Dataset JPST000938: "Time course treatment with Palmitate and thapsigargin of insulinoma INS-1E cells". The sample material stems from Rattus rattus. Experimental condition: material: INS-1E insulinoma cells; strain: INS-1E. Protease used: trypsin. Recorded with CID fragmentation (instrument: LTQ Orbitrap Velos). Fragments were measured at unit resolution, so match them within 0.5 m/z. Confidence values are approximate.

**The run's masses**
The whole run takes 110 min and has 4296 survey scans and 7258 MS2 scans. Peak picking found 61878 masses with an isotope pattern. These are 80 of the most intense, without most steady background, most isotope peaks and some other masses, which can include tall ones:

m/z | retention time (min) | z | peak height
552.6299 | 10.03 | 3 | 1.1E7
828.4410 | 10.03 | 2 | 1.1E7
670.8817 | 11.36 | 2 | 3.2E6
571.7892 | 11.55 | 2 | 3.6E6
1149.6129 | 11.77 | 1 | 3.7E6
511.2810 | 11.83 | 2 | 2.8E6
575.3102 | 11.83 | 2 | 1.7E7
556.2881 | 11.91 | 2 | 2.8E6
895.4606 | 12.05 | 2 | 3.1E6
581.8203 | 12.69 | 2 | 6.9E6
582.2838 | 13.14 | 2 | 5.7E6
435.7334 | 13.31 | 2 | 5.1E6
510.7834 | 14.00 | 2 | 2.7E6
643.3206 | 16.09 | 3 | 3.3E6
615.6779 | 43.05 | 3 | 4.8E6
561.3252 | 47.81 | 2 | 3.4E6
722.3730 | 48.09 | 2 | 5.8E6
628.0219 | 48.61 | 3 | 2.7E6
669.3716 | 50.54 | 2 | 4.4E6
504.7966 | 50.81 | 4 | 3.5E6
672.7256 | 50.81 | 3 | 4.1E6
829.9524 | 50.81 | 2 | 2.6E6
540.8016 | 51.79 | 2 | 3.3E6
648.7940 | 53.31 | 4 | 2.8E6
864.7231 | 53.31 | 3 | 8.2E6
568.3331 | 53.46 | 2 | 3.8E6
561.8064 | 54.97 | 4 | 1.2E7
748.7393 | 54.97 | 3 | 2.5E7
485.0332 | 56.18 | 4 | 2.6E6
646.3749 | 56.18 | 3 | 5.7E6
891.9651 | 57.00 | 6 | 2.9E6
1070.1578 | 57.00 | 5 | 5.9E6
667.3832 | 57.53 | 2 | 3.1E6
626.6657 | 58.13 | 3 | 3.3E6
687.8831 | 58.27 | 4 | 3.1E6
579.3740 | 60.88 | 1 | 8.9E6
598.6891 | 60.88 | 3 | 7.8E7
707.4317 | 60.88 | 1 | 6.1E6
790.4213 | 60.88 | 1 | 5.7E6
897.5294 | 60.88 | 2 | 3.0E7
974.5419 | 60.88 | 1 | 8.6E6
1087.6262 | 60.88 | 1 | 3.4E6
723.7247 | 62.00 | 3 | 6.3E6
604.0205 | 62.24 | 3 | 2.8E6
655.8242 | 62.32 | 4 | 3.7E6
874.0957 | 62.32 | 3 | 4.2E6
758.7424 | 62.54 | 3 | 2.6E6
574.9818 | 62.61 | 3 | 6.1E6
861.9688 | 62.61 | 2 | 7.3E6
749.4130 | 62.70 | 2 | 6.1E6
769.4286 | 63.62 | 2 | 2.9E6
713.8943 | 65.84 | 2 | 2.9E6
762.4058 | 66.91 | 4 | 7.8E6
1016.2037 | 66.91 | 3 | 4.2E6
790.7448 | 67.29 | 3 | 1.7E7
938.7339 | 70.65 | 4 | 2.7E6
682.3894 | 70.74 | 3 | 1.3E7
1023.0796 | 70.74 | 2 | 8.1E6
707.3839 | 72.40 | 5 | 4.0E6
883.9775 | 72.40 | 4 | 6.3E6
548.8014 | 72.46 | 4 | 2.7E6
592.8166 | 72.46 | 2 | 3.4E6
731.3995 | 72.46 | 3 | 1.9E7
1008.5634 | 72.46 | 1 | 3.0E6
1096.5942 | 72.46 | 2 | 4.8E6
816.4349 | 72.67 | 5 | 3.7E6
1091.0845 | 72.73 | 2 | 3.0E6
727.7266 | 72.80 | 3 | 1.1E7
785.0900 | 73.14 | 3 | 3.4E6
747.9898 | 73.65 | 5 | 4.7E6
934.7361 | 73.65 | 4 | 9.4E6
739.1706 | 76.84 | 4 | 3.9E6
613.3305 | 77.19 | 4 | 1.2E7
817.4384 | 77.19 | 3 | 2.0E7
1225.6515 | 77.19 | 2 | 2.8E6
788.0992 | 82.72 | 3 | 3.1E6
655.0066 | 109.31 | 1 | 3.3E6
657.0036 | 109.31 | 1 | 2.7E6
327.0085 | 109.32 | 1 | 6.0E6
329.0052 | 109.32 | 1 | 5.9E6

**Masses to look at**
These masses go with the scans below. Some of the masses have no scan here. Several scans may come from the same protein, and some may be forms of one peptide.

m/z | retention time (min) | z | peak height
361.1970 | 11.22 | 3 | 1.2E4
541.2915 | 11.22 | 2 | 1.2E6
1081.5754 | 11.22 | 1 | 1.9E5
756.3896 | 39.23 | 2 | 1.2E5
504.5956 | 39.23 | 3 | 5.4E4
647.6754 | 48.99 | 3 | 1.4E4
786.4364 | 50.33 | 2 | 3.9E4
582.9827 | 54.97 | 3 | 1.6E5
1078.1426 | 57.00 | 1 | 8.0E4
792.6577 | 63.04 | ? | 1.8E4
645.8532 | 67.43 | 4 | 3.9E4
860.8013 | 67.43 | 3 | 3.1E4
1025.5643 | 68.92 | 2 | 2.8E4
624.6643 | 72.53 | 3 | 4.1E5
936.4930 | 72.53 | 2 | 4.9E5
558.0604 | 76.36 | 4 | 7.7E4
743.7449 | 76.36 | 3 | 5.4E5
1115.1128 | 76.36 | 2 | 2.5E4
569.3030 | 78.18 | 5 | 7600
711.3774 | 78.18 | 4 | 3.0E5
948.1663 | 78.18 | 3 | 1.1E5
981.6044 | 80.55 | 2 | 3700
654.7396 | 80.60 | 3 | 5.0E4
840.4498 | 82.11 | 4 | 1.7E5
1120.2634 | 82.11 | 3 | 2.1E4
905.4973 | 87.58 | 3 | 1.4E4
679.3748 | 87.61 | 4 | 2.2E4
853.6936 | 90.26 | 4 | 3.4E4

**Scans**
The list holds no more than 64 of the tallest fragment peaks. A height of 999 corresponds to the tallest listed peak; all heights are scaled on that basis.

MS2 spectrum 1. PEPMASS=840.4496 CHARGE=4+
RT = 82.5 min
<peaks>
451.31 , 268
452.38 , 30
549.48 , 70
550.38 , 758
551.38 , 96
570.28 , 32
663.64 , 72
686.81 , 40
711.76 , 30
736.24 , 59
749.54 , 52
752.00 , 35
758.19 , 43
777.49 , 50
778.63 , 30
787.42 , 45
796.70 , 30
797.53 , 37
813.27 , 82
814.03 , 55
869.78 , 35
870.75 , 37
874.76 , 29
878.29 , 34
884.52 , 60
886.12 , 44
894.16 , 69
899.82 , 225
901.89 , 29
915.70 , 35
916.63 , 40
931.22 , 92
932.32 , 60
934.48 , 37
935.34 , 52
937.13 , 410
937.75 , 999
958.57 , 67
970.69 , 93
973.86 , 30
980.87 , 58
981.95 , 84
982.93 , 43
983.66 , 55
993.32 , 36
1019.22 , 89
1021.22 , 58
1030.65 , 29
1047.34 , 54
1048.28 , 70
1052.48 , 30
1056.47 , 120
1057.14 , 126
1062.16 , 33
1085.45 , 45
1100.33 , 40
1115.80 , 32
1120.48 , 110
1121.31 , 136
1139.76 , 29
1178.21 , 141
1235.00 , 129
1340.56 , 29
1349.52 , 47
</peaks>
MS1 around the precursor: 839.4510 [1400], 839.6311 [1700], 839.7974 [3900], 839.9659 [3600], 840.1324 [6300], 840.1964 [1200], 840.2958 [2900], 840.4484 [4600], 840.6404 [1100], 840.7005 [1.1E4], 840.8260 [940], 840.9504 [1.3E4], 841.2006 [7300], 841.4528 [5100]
Ion assignments:
550.38,y2
451.31,y1
1178.21,b18^2
1235.00,b19^2
1056.47,b15^2
1120.48,b17^2
551.38,y2+i
970.69,y15-18^2
663.64,y3
777.49,y4
452.38,y1+i
778.63,y4+i
Proposed peptides:
- (+304.21)-SLEEFNDVYLVTHLM(+15.99)GADLNNIVK(+304.21) [confident, 99%]
Protein: Mitogen-activated protein kinase 14 (Mapk14, P70618, Rattus norvegicus)

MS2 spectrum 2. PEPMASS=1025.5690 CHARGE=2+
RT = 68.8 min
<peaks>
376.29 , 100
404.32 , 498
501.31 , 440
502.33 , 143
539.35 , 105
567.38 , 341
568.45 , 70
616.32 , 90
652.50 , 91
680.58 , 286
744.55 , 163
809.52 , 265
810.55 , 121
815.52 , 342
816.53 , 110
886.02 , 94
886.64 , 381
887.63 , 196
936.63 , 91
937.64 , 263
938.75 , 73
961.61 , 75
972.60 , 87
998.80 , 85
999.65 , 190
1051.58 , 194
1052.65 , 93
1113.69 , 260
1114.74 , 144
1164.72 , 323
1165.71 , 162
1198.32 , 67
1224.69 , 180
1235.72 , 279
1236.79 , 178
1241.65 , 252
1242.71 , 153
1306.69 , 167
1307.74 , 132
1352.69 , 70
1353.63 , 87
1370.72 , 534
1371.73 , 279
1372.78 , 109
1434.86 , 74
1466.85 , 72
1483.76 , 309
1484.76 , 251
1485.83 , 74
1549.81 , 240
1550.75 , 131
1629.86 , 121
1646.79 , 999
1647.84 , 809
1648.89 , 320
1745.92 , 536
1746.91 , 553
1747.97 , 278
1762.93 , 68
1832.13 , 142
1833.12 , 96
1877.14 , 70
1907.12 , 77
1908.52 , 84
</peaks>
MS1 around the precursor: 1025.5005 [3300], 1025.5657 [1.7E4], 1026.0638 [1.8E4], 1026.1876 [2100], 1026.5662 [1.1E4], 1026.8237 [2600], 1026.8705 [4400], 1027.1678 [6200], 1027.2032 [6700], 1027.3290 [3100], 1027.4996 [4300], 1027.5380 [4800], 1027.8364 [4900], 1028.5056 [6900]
Ion assignments:
1646.79,y14
1647.84,y14+i
1746.91,b13-17+i
1745.92,b13-17
1370.72,y12
404.32,b1
501.31,y4
886.64,y8
815.52,y7
567.38,b2
1164.72,b7
1483.76,y13
680.58,b3
1371.73,y12+i
1235.72,b8
809.52,b4
937.64,b5
1113.69,y10
1241.65,y11
1484.76,y13+i
1549.81,b11
887.63,y8+i
1051.58,b6
999.65,y9
1224.69,y11-17
1236.79,b8+i
1306.69,b9
744.55,y6
1165.71,b7+i
1242.71,y11+i
1114.74,y10+i
502.33,y4+i
1307.74,b9+i
1550.75,b11+i
1629.86,y14-17
810.55,b4+i
816.53,y7+i
539.35,a2
376.29,a1
1052.65,b6+i
652.50,a3
616.32,y5
1353.63,y12-17
1434.86,b10
938.75,b5+i
1466.85,y13-17
568.45,b2+i
1352.69,y12-18
1762.93,b13
Proposed peptides:
- (+304.21)-VYLEQNLAAQDNVLR [fairly confident, 90%]
Protein: Tyrosine-protein phosphatase non-receptor type 23 (Ptpn23, F1M951, Rattus norvegicus)

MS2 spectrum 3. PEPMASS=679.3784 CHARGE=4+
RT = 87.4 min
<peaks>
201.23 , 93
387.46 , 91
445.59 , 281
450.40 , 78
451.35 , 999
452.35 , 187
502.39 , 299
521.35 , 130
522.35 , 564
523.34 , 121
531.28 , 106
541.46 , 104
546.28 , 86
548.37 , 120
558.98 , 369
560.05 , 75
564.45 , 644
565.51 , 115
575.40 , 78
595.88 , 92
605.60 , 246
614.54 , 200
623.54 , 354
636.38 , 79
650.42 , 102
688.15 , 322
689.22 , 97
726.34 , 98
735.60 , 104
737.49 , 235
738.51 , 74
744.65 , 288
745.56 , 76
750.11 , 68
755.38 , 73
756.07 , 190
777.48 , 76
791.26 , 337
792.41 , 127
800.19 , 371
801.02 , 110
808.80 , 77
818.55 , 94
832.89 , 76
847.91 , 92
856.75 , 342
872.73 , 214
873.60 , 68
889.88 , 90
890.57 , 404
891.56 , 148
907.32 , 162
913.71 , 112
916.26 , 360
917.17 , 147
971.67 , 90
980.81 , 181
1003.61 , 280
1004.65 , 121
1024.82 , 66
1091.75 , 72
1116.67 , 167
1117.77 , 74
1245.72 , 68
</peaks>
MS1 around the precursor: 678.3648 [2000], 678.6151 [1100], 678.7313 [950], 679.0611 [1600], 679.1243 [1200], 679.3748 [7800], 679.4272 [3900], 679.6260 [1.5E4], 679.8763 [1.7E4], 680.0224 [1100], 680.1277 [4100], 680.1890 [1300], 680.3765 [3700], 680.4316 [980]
Ion assignments:
451.35,y1
522.35,y2
890.57,b6
800.19,y11^2
558.98,b8^2
916.26,b14^2
623.54,b9^2
856.75,y12^2
688.15,b10^2
744.65,b11^2
1003.61,b7
737.49,y4
872.73,b13^2
614.54,y8^2 or b9-18^2
452.35,y1+i
1116.67,b8
891.56,b6+i
523.34,y2+i
1004.65,b7+i
735.60,y10^2 or b11-18^2
650.42,y3
971.67,y6
575.40,b3
808.80,b12^2
738.51,y4+i
1117.77,b8+i
1245.72,b9
Proposed peptides:
- (+304.21)-AQASEVLLEELQQSFSQAK(+304.21) [fairly confident, 90%]
Protein: Rab GTPase-binding effector protein 1 (Rabep1, O35550, Rattus norvegicus)

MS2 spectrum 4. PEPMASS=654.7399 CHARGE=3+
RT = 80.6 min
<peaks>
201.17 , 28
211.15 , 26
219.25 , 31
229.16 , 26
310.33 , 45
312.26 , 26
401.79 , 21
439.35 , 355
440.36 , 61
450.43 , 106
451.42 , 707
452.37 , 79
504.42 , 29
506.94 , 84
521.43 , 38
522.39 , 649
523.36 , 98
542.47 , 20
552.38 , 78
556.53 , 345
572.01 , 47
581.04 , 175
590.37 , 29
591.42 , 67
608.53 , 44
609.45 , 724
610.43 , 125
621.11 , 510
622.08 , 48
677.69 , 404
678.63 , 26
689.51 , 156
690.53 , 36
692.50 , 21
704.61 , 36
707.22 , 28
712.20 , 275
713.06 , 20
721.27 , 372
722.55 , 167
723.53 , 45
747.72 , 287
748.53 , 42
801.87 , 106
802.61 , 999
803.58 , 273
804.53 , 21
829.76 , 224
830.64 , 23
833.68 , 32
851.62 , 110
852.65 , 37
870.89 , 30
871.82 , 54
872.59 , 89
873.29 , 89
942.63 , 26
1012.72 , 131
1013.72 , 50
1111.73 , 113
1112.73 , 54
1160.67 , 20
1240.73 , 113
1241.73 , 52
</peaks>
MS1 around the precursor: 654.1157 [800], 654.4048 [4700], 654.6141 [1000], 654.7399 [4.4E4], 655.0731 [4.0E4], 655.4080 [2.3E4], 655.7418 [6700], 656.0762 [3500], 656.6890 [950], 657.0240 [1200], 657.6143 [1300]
Ion assignments:
802.61,b5
609.45,y3
451.42,y1
522.39,y2
621.11,b9^2
677.69,b10^2
721.27,b11^2
556.53,b8^2
747.72,b12-18^2
712.20,b11-18^2
803.58,b5+i
581.04,y8^2
722.55,y4
689.51,b4
1012.72,b7
610.43,y3+i
1240.73,b9
1111.73,b8
851.62,y5
450.43,b6^2
523.36,y2+i
506.94,b7^2
452.37,y1+i
591.42,y3-18
1112.73,b8+i
1241.73,b9+i
1013.72,b7+i
572.01,y8-18^2
723.53,y4+i
852.65,y5+i
690.53,b4+i
704.61,y4-18
833.68,y5-18
504.42,y2-18
590.37,b3
1160.67,y8
Proposed peptides:
- (+304.21)-DGLVIPLVELSAK(+304.21) [confident, 99%]
Protein: Zinc finger, SWIM-type containing 8 (Zswim8, A0A8I6B124, Rattus norvegicus)

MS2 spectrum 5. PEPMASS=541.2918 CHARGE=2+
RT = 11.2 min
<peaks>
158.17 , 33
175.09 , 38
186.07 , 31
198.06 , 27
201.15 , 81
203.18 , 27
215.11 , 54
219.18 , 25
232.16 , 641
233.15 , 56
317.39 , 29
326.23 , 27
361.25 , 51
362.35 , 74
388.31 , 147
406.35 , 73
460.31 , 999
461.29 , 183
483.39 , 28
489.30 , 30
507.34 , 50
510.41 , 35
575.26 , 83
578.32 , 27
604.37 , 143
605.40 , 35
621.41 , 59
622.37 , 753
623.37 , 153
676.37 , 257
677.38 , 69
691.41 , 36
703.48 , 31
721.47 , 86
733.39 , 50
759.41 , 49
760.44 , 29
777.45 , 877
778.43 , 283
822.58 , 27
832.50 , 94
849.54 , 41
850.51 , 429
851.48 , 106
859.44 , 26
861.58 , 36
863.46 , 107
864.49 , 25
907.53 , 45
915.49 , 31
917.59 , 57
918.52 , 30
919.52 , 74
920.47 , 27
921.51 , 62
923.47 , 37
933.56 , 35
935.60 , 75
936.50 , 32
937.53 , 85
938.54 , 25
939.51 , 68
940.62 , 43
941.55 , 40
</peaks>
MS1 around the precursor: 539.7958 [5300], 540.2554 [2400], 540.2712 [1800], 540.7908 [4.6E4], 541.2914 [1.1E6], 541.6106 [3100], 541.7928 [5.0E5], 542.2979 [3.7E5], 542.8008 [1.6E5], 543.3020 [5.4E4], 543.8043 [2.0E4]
Ion assignments:
460.31,y4
622.37,b3
232.16,y2
850.51,b5
676.37,y6
461.29,y4+i
623.37,b3+i
604.37,b3-18
851.48,b5+i
832.50,b5-18
721.47,b4
575.26,y5
406.35,b1
677.38,y6+i
215.11,y2-17
361.25,y3
507.34,b2
907.53,b6
175.09,y1
158.17,y1-17
703.48,b4-18
489.30,b2-18
Proposed peptides:
- (+304.21)-TTDVEGR [confident, 99%]
Protein: General vesicular transport factor p115 (Uso1, P41542, Rattus norvegicus)

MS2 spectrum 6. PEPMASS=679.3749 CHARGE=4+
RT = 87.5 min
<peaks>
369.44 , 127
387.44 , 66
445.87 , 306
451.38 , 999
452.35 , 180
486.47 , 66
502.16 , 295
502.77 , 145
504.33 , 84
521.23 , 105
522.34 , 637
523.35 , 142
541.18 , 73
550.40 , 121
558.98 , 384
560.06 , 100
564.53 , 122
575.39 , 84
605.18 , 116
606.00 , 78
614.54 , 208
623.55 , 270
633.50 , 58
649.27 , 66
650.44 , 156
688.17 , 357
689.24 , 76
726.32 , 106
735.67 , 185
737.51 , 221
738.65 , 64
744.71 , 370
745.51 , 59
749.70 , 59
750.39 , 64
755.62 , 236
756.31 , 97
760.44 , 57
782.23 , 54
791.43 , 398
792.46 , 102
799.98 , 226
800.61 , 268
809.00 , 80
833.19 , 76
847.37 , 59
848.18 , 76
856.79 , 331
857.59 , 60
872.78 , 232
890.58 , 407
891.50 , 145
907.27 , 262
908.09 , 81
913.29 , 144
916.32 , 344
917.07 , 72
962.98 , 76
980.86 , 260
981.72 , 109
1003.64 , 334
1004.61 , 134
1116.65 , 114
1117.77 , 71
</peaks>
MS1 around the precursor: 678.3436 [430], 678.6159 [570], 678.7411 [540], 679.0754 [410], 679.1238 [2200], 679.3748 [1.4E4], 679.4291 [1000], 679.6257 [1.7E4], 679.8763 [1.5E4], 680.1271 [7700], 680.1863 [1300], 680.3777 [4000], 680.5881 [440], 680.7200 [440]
Same precursor as scan 3 and at about the same time. Recurring here: scan 3's b11^2, b13^2, b14^2, y1, y2, y3, y4 and y12^2.
Ion assignments:
451.38,y1
522.34,y2
890.58,b6
791.43,b5
558.98,b8^2
744.71,b11^2
688.17,b10^2
916.32,b14^2
1003.64,b7
856.79,y12^2
445.87,b6^2
623.55,b9^2
907.27,b14-18^2
872.78,b13^2
737.51,y4
614.54,y8^2 or b9-18^2
735.67,y10^2 or b11-18^2
452.35,y1+i
650.44,y3
891.50,b6+i
913.29,y13^2
523.35,y2+i
1004.61,b7+i
369.44,y4^2
550.40,y7^2
1116.65,b8
792.46,b5+i
504.33,b2
575.39,b3
1117.77,b8+i
738.65,y4+i
633.50,y3-17
Proposed peptides:
- (+304.21)-AQASEVLLEELQQSFSQAK(+304.21) [confident, 99%]
Protein: Rab GTPase-binding effector protein 1 (Rabep1, O35550, Rattus norvegicus)

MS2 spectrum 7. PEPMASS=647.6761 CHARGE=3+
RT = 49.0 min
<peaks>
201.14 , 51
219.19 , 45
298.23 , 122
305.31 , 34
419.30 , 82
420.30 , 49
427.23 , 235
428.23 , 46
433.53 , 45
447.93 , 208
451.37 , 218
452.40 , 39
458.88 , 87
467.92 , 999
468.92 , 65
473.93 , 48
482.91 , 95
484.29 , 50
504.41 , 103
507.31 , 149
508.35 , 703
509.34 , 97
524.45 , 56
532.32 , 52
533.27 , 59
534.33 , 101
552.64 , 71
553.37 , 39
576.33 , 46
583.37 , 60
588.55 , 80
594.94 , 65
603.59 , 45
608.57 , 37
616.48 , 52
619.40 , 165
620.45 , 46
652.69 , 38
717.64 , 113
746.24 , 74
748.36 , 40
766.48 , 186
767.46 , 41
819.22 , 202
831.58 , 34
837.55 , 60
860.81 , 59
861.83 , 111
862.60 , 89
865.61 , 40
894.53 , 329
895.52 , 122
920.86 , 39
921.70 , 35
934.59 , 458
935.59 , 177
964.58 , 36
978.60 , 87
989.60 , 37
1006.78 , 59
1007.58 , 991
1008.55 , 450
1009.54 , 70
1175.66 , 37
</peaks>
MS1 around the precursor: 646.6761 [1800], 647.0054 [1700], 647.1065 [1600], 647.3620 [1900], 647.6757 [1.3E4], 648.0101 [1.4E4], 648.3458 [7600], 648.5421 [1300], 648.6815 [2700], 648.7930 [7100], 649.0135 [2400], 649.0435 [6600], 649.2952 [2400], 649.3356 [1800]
Ion assignments:
467.92,y6^2
1007.58,b6
508.35,y2
934.59,y6
1008.55,b6+i
894.53,b5
451.37,y1
447.93,b5^2
766.48,y4
935.59,y6+i
619.40,y3-18
507.31,b1
895.52,b5+i
717.64,b10^2
504.41,b6^2
509.34,y2+i
458.88,y6-18^2
419.30,y5^2
588.55,b8^2
837.55,y5
524.45,y7^2
767.46,y4+i
452.40,y1+i
1175.66,b8
989.60,b6-18
Proposed peptides:
- (+304.21)-W(+15.99)GSNELPAEEGK(+304.21) [fairly confident, 85%]
Protein: Sarcoplasmic/endoplasmic reticulum calcium ATPase 2 (Atp2a2, P11507, Rattus norvegicus)

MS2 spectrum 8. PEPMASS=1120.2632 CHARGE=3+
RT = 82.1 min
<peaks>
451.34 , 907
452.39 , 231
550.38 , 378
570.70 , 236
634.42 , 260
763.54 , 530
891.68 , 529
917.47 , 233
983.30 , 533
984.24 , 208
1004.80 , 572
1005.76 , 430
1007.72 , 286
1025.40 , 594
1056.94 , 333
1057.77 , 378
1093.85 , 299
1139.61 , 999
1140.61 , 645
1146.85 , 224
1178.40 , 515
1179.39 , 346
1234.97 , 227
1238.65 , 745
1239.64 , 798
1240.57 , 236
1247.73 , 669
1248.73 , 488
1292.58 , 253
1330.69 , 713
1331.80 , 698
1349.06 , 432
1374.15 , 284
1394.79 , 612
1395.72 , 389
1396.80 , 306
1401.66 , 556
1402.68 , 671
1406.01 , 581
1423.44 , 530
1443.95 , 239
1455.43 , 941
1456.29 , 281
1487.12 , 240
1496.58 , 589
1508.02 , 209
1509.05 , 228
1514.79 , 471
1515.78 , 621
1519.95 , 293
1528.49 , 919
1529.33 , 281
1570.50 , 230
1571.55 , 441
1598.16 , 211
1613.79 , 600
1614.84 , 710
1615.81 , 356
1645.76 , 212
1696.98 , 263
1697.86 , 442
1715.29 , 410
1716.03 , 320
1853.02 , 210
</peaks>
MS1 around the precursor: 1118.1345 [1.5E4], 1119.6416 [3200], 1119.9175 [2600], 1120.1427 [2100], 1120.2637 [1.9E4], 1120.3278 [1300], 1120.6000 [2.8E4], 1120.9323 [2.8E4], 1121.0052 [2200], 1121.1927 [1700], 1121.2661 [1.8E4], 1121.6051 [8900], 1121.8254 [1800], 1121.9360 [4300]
The same neutral mass as scan 1, in a different charge state and at about the same time. The peaks in common include scan 1's b15^2, b18^2, b19^2, y1 and y2.
Ion assignments:
1139.61,b7
451.34,y1
1238.65,b8
1614.84,b11+i
1247.73,y9
1140.61,b7+i
1394.79,y10
1613.79,b11
1004.80,y6
1401.66,b9
983.30,b14^2
763.54,b4
891.68,y5
1178.40,b18^2
1248.73,y9+i
1514.79,b10
1349.06,b21^2
1005.76,y6+i
1395.72,y10+i
550.38,y2
1056.94,b15^2
1696.98,b12-18
634.42,b3
917.47,b13-18^2
452.39,y1+i
1509.05,y11+i
1234.97,b19^2
1508.02,y11
Proposed peptides:
- (+304.21)-SLEEFNDVYLVTHLM(+15.99)GADLNNIVK(+304.21) [confident, 99%]
Protein: Mitogen-activated protein kinase 14 (Mapk14, P70618, Rattus norvegicus)

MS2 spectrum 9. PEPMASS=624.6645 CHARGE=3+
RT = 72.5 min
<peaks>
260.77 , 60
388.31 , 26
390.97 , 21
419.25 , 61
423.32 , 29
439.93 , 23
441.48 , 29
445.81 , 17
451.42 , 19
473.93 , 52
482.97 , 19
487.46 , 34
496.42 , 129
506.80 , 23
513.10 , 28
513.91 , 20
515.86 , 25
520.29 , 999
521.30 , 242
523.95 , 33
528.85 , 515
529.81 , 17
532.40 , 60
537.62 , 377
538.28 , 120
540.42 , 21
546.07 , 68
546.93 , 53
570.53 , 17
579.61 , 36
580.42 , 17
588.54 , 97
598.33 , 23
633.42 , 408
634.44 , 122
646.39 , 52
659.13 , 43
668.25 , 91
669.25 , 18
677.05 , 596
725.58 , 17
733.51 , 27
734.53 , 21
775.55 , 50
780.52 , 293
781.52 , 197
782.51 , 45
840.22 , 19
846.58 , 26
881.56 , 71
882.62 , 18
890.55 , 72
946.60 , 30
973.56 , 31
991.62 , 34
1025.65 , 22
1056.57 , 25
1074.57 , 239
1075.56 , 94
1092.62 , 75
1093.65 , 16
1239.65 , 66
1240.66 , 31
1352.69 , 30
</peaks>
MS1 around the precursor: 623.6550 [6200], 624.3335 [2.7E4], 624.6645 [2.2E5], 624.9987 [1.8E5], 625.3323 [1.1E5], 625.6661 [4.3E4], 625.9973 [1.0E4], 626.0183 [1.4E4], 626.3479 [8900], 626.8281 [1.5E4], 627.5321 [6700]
Ion assignments:
520.29,y4
677.05,b9^2
633.42,y5
537.62,b7-18^2
780.52,y6
521.30,y4+i
1074.57,b7-18
496.42,b6^2
634.44,y5+i
1075.56,b7-18+i
1092.62,b7
890.55,b5
881.56,y7
1239.65,b8
419.25,b1
260.77,y4^2
532.40,b2
646.39,b3
775.55,b4
991.62,b6
487.46,b6-18^2
973.56,b6-18
1240.66,b8+i
1352.69,b9
423.32,y3
441.48,y7^2
540.42,y9-18^2
390.97,y6^2
882.62,y7+i
1093.65,b7+i
Proposed peptides:
- (+304.21)-NLNEDTTFLPFTR [confident, 99%]
Protein: Thimet oligopeptidase (Thop1, P24155, Rattus norvegicus)

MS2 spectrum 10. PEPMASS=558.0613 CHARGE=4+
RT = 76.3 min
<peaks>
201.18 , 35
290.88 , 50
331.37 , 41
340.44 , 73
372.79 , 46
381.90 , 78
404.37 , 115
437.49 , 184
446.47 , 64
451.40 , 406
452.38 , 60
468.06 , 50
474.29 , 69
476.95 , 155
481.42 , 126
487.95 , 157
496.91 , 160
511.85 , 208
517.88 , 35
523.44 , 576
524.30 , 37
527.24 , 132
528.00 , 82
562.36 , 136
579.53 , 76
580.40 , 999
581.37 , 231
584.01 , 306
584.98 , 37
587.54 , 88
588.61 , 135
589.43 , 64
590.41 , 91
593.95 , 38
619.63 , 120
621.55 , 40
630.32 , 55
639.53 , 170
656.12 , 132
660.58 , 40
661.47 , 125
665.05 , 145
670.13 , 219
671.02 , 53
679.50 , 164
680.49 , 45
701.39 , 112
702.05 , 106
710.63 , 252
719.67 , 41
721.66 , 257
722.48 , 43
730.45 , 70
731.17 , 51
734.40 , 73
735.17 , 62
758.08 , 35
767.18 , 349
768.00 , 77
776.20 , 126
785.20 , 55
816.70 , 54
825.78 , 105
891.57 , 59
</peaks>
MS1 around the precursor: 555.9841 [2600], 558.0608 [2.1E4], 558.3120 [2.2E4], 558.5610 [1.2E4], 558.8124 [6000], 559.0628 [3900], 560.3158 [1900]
Ion assignments:
580.40,y2
523.44,b8-18^2
451.40,y1
767.18,b12-18^2
584.01,y7^2
710.63,b11-18^2
581.37,y2+i
670.13,y9^2
639.53,b10^2
679.50,y3
496.91,b7^2
487.95,b7-18^2
476.95,y5^2
562.36,a3 or y2-18
776.20,b12^2 or y11-18^2
619.63,y8^2
404.37,b1
825.78,b13^2
590.41,b3
452.38,y1+i
891.57,b6
785.20,y11^2
680.49,y3+i
719.67,b11^2
Proposed peptides:
- (+304.21)-VGEATETALTC(+57.02)LVEK(+304.21) [confident, 99%]
Protein: Sarcoplasmic/endoplasmic reticulum calcium ATPase 2 (Atp2a2, P11507, Rattus norvegicus) (or a close relative)

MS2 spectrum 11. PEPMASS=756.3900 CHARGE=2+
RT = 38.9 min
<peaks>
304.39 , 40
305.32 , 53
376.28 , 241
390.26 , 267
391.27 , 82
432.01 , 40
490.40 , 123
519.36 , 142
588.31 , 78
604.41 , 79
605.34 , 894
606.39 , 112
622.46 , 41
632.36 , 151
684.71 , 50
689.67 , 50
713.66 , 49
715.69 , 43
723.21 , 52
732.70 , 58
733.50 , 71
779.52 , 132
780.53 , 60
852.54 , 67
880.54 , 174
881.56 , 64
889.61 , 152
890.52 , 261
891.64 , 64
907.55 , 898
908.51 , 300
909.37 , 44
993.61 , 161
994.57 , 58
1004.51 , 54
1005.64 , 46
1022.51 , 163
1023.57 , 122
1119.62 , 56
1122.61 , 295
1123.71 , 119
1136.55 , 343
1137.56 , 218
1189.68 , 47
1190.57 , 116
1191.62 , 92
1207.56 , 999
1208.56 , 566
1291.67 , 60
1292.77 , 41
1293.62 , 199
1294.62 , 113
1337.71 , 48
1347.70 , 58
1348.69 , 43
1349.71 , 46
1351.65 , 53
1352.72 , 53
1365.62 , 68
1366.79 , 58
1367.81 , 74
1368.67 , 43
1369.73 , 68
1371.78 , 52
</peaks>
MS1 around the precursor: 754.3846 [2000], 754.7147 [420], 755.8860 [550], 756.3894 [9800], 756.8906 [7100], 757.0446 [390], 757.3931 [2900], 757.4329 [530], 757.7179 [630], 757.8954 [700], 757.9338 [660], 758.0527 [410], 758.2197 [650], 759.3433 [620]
Ion assignments:
907.55,y7
605.34,b3
1136.55,y9
908.51,y7+i
1122.61,b7
390.26,y3
890.52,y7-17
376.28,b1
1137.56,y9+i
880.54,b5
1022.51,y8
993.61,b6
632.36,y5
519.36,y4
779.52,y6
490.40,b2
1023.57,y8+i
1123.71,b7+i
606.39,b3+i
391.27,y3+i
588.31,b3-17
733.50,b4
852.54,a5
881.56,b5+i
891.64,y7-17+i
780.53,y6+i
994.57,b6+i
1119.62,y9-17
1004.51,y8-18
1337.71,b9
Proposed peptides:
- (+304.21)-ANDQFLESQR [confident, 99%]
Protein: Rab GTPase-binding effector protein 1 (Rabep1, O35550, Rattus norvegicus)

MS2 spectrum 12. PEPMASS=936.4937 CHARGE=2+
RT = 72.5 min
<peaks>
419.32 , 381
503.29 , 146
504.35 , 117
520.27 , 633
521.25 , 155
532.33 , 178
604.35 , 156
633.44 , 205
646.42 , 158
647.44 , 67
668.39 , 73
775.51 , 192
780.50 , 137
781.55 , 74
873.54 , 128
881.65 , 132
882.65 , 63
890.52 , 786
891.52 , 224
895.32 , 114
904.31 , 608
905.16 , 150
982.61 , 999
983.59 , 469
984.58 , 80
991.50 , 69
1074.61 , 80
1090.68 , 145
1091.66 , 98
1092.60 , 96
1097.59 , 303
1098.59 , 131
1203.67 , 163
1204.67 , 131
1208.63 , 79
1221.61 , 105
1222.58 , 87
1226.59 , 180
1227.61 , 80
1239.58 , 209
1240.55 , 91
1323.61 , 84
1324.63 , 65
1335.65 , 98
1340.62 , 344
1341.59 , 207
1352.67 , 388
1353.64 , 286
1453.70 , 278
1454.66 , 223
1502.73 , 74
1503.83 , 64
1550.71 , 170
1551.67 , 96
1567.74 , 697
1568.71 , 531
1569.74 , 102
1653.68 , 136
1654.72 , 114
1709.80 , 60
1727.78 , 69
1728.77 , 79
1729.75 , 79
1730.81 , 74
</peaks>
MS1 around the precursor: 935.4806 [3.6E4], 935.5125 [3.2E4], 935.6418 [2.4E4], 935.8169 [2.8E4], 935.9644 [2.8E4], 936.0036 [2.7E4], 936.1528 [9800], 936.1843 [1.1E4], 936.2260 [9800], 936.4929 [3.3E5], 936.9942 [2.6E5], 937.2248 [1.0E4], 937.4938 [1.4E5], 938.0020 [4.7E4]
Same neutral mass as scan 9, at another charge and at about the same time. Recurring here: that scan's b5, b6, b7, b8, b9, y4, y5 and y6.
Ion assignments:
982.61,y8
890.52,b5
520.27,y4
983.59,y8+i
1352.67,b9
419.32,b1
1340.62,y11
1097.59,y9
1353.64,b9+i
1453.70,y12
891.52,b5+i
1454.66,y12+i
1239.58,b8
1341.59,y11+i
633.44,y5
775.51,b4
1226.59,y10
532.33,b2
646.42,b3
521.25,y4+i
503.29,y4-17
780.50,y6
1098.59,y9+i
873.54,b5-17
1221.61,b8-18
1335.65,b9-17
1092.60,b7
1240.55,b8+i
1323.61,y11-17
1074.61,b7-18
1227.61,y10+i
1208.63,y10-18
781.55,y6+i
991.50,b6
647.44,b3+i
1324.63,y11-17+i
Proposed peptides:
- (+304.21)-NLNEDTTFLPFTR [confident, 99%]
Protein: Thimet oligopeptidase (Thop1, P24155, Rattus norvegicus)

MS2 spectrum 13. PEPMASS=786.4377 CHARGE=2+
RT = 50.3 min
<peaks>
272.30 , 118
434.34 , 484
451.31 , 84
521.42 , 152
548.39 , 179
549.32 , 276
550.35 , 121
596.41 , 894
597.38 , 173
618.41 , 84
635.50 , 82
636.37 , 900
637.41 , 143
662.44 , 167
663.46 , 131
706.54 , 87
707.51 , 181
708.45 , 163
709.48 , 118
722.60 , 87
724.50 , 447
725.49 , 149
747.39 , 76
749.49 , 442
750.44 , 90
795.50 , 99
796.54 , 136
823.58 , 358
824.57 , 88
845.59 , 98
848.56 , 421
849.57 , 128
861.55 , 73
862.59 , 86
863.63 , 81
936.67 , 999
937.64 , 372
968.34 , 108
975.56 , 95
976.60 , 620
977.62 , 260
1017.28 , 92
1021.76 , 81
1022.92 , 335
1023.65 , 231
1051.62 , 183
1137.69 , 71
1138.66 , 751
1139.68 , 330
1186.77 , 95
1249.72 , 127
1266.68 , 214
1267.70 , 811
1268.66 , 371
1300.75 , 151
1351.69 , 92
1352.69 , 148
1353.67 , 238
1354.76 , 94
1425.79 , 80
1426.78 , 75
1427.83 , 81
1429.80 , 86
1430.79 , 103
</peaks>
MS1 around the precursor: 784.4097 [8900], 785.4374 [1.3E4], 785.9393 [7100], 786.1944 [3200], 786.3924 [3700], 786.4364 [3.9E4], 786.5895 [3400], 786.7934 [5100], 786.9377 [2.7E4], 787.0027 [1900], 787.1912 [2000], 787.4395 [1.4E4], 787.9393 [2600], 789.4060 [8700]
Ion assignments:
936.67,y8
636.37,b3
596.41,y5
1138.66,y10
976.60,b6
434.34,b1
724.50,y6
749.49,b4
848.56,b5
937.64,y8+i
823.58,y7
1139.68,y10+i
977.62,b6+i
1051.62,y9
707.51,y6-17
597.38,y5+i
521.42,b2
1300.75,b9
725.49,y6+i
637.41,b3+i
849.57,b5+i
272.30,y2
1186.77,b8
750.44,b4+i
824.57,y7+i
618.41,b3-18
Proposed peptides:
- (+304.21)-ESDLVQPINPR [confident, 99%]
Protein: Growth arrest-specific protein 6 (Gas6, Q63772, Rattus norvegicus)

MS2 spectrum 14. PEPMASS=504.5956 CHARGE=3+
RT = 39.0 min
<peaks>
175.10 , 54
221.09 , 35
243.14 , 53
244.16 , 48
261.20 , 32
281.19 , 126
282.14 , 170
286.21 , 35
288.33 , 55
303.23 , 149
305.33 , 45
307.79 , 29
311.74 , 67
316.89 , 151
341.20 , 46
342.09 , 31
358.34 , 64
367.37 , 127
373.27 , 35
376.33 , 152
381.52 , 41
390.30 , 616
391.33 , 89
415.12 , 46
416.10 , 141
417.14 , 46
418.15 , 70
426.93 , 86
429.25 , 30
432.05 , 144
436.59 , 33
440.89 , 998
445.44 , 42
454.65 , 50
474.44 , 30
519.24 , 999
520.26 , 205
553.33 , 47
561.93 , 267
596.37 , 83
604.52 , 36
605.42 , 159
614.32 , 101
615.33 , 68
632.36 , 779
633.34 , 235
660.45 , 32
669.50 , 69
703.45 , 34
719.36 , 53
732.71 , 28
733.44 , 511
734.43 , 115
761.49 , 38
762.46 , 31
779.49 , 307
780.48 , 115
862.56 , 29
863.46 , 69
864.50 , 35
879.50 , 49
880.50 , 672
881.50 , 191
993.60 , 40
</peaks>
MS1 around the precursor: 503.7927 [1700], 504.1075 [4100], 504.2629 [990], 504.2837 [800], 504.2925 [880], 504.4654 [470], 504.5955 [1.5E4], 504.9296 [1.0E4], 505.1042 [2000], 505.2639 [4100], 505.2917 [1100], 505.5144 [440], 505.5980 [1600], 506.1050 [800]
The same neutral mass as scan 11, at another charge and at about the same time. Recurring here: that scan's b3, b4, b5, b6, y3, y4, y5 and y6.
Ion assignments:
519.24,y4
440.89,b5^2
632.36,y5
880.50,b5
390.30,y3
733.44,b4
779.49,y6
561.93,b7^2
633.34,y5+i
520.26,y4+i
881.50,b5+i
605.42,b3
376.33,b1
316.89,y5^2
303.23,y2
432.05,b5-18^2
367.37,b4^2
734.43,b4+i
780.48,y6+i
391.33,y3+i
596.37,b8-18^2
669.50,b9^2
863.46,b5-17
175.10,y1
993.60,b6
761.49,y6-18
864.50,b5-17+i
286.21,y2-17
373.27,y3-17
Proposed peptides:
- (+304.21)-ANDQFLESQR [confident, 99%]
Protein: Rab GTPase-binding effector protein 1 (Rabep1, O35550, Rattus norvegicus)

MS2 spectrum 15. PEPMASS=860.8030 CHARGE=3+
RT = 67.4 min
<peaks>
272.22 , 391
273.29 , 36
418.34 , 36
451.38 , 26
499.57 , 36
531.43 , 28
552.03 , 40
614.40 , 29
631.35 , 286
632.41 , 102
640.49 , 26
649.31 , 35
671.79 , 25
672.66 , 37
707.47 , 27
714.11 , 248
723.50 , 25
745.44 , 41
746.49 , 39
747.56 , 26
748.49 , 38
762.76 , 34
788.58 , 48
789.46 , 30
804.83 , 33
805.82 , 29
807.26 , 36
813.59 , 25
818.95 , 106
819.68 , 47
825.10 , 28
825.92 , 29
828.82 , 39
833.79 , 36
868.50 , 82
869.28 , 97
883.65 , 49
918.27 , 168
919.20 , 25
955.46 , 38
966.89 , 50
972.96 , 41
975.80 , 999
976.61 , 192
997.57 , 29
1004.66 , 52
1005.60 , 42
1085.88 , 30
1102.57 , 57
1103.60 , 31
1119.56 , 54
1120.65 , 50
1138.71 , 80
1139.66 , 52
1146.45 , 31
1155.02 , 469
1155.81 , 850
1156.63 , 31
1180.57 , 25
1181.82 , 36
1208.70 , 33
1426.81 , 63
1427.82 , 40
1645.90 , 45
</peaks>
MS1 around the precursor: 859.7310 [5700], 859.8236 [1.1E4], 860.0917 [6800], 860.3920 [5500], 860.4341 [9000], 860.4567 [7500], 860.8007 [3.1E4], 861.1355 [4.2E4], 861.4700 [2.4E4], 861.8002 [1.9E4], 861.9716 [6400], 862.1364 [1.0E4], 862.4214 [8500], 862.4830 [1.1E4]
Ion assignments:
975.80,b12^2
1155.02,b15^2
272.22,y2
631.35,y5
714.11,b7^2
918.27,b11^2
818.95,b9^2
632.41,y5+i
868.50,b10^2
1426.81,b7
1427.82,b7+i
614.40,y5-17
707.47,b3
Proposed peptides:
- (+304.21)-C(+57.02)EIK(+304.21)GTEPIVVDPFDPR [confident, 99%]
Protein: E3 ubiquitin-protein ligase CBL (Cbl, A0A8I6G3R2, Rattus norvegicus)

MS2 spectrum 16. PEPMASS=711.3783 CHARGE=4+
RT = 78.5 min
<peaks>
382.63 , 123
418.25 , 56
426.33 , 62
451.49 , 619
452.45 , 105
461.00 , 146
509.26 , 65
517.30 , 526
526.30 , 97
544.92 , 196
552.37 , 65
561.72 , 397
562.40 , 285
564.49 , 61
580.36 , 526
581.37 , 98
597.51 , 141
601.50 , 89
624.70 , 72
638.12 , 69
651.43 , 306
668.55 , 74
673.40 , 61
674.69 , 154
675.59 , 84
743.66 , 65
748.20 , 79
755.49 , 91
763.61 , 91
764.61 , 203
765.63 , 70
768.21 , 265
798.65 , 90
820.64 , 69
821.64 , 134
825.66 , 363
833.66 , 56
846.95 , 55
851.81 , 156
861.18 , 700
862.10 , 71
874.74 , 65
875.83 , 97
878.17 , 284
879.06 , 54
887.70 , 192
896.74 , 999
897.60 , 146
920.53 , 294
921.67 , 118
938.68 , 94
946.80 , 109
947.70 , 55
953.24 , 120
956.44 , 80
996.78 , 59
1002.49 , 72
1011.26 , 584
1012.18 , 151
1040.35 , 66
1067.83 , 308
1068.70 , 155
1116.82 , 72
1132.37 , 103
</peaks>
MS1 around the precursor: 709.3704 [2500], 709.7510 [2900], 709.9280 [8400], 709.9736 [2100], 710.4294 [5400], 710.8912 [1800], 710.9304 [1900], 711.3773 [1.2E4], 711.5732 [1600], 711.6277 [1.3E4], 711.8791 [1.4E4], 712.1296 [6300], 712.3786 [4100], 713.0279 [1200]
Ion assignments:
896.74,y13^2
861.18,y12^2
451.49,y1
1011.26,b17^2
580.36,y2 or b3
825.66,y11^2
1067.83,b18^2
651.43,b4
920.53,b7-18
562.40,b3-18 or y2-18
878.17,b15^2
768.21,y10^2
764.61,b5
544.92,y6^2 or y11-18^3
887.70,y13-18^2
597.51,b10^2
821.64,b14^2
953.24,y14^2
921.67,b7-18+i
946.80,b16^2
452.45,y1+i
1132.37,y18^2 or b19^2
938.68,b7
755.49,y18^3
601.50,y7^2
748.20,b13^2
765.63,b5+i
1040.35,y16^2
552.37,a3
996.78,y15^2
833.66,b6-18
Proposed peptides:
- (+304.21)-SSTAISSIAADGEFLHELEEK(+304.21) [confident, 99%]
Protein: Nuclear pore complex protein Nup155 (Nup155, P37199, Rattus norvegicus)

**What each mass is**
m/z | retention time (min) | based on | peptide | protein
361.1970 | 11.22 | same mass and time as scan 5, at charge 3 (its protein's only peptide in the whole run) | (+304.21)-TTDVEGR | Uso1 (rests on one peptide)
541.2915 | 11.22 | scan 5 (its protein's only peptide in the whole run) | (+304.21)-TTDVEGR | Uso1 (rests on one peptide)
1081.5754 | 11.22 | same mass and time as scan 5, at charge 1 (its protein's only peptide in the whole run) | (+304.21)-TTDVEGR | Uso1 (rests on one peptide)
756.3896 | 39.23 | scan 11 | (+304.21)-ANDQFLESQR | Rabep1
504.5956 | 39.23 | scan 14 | (+304.21)-ANDQFLESQR | Rabep1
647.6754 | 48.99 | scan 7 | (+304.21)-W(+15.99)GSNELPAEEGK(+304.21) | Atp2a2
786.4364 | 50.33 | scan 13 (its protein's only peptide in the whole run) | (+304.21)-ESDLVQPINPR | Gas6 (rests on one peptide)
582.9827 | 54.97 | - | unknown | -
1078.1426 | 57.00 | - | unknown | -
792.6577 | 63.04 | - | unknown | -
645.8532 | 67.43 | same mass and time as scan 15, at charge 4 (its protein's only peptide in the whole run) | (+304.21)-C(+57.02)EIK(+304.21)GTEPIVVDPFDPR | Cbl (rests on one peptide)
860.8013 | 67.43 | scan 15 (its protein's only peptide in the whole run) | (+304.21)-C(+57.02)EIK(+304.21)GTEPIVVDPFDPR | Cbl (rests on one peptide)
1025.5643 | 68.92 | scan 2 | (+304.21)-VYLEQNLAAQDNVLR | Ptpn23
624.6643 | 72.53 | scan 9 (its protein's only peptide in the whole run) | (+304.21)-NLNEDTTFLPFTR | Thop1 (rests on one peptide)
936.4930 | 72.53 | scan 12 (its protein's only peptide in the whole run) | (+304.21)-NLNEDTTFLPFTR | Thop1 (rests on one peptide)
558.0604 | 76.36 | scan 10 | (+304.21)-VGEATETALTC(+57.02)LVEK(+304.21) | Atp2a2 (or a close relative)
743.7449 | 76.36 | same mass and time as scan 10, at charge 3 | (+304.21)-VGEATETALTC(+57.02)LVEK(+304.21) | Atp2a2 (or a close relative)
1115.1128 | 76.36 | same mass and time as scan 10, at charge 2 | (+304.21)-VGEATETALTC(+57.02)LVEK(+304.21) | Atp2a2 (or a close relative)
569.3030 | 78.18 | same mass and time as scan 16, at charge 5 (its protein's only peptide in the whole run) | (+304.21)-SSTAISSIAADGEFLHELEEK(+304.21) | Nup155 (rests on one peptide)
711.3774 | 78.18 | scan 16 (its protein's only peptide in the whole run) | (+304.21)-SSTAISSIAADGEFLHELEEK(+304.21) | Nup155 (rests on one peptide)
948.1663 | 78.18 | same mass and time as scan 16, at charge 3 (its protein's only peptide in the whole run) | (+304.21)-SSTAISSIAADGEFLHELEEK(+304.21) | Nup155 (rests on one peptide)
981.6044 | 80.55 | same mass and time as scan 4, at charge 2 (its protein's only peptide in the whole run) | (+304.21)-DGLVIPLVELSAK(+304.21) | Zswim8 (rests on one peptide)
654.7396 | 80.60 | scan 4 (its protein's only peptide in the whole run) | (+304.21)-DGLVIPLVELSAK(+304.21) | Zswim8 (rests on one peptide)
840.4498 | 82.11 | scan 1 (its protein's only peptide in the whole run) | (+304.21)-SLEEFNDVYLVTHLM(+15.99)GADLNNIVK(+304.21) | Mapk14 (rests on one peptide)
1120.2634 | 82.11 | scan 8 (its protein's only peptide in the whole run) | (+304.21)-SLEEFNDVYLVTHLM(+15.99)GADLNNIVK(+304.21) | Mapk14 (rests on one peptide)
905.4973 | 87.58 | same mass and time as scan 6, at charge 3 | (+304.21)-AQASEVLLEELQQSFSQAK(+304.21) | Rabep1
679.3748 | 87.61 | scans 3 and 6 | (+304.21)-AQASEVLLEELQQSFSQAK(+304.21) | Rabep1
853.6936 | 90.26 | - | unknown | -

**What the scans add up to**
- Scans 3, 6, 11 and 14: 2 peptides of Rab GTPase-binding effector protein 1 (Rabep1, O35550, Rattus norvegicus). These scans cover residues 283-292 and 603-621 of its 862 residues.
- Scans 7 and 10: 2 peptides of Sarcoplasmic/endoplasmic reticulum calcium ATPase 2 (Atp2a2, P11507, Rattus norvegicus). These scans cover residues 36-47 and 437-451 of its 1043 residues. 1 of the peptides could also come from a close relative.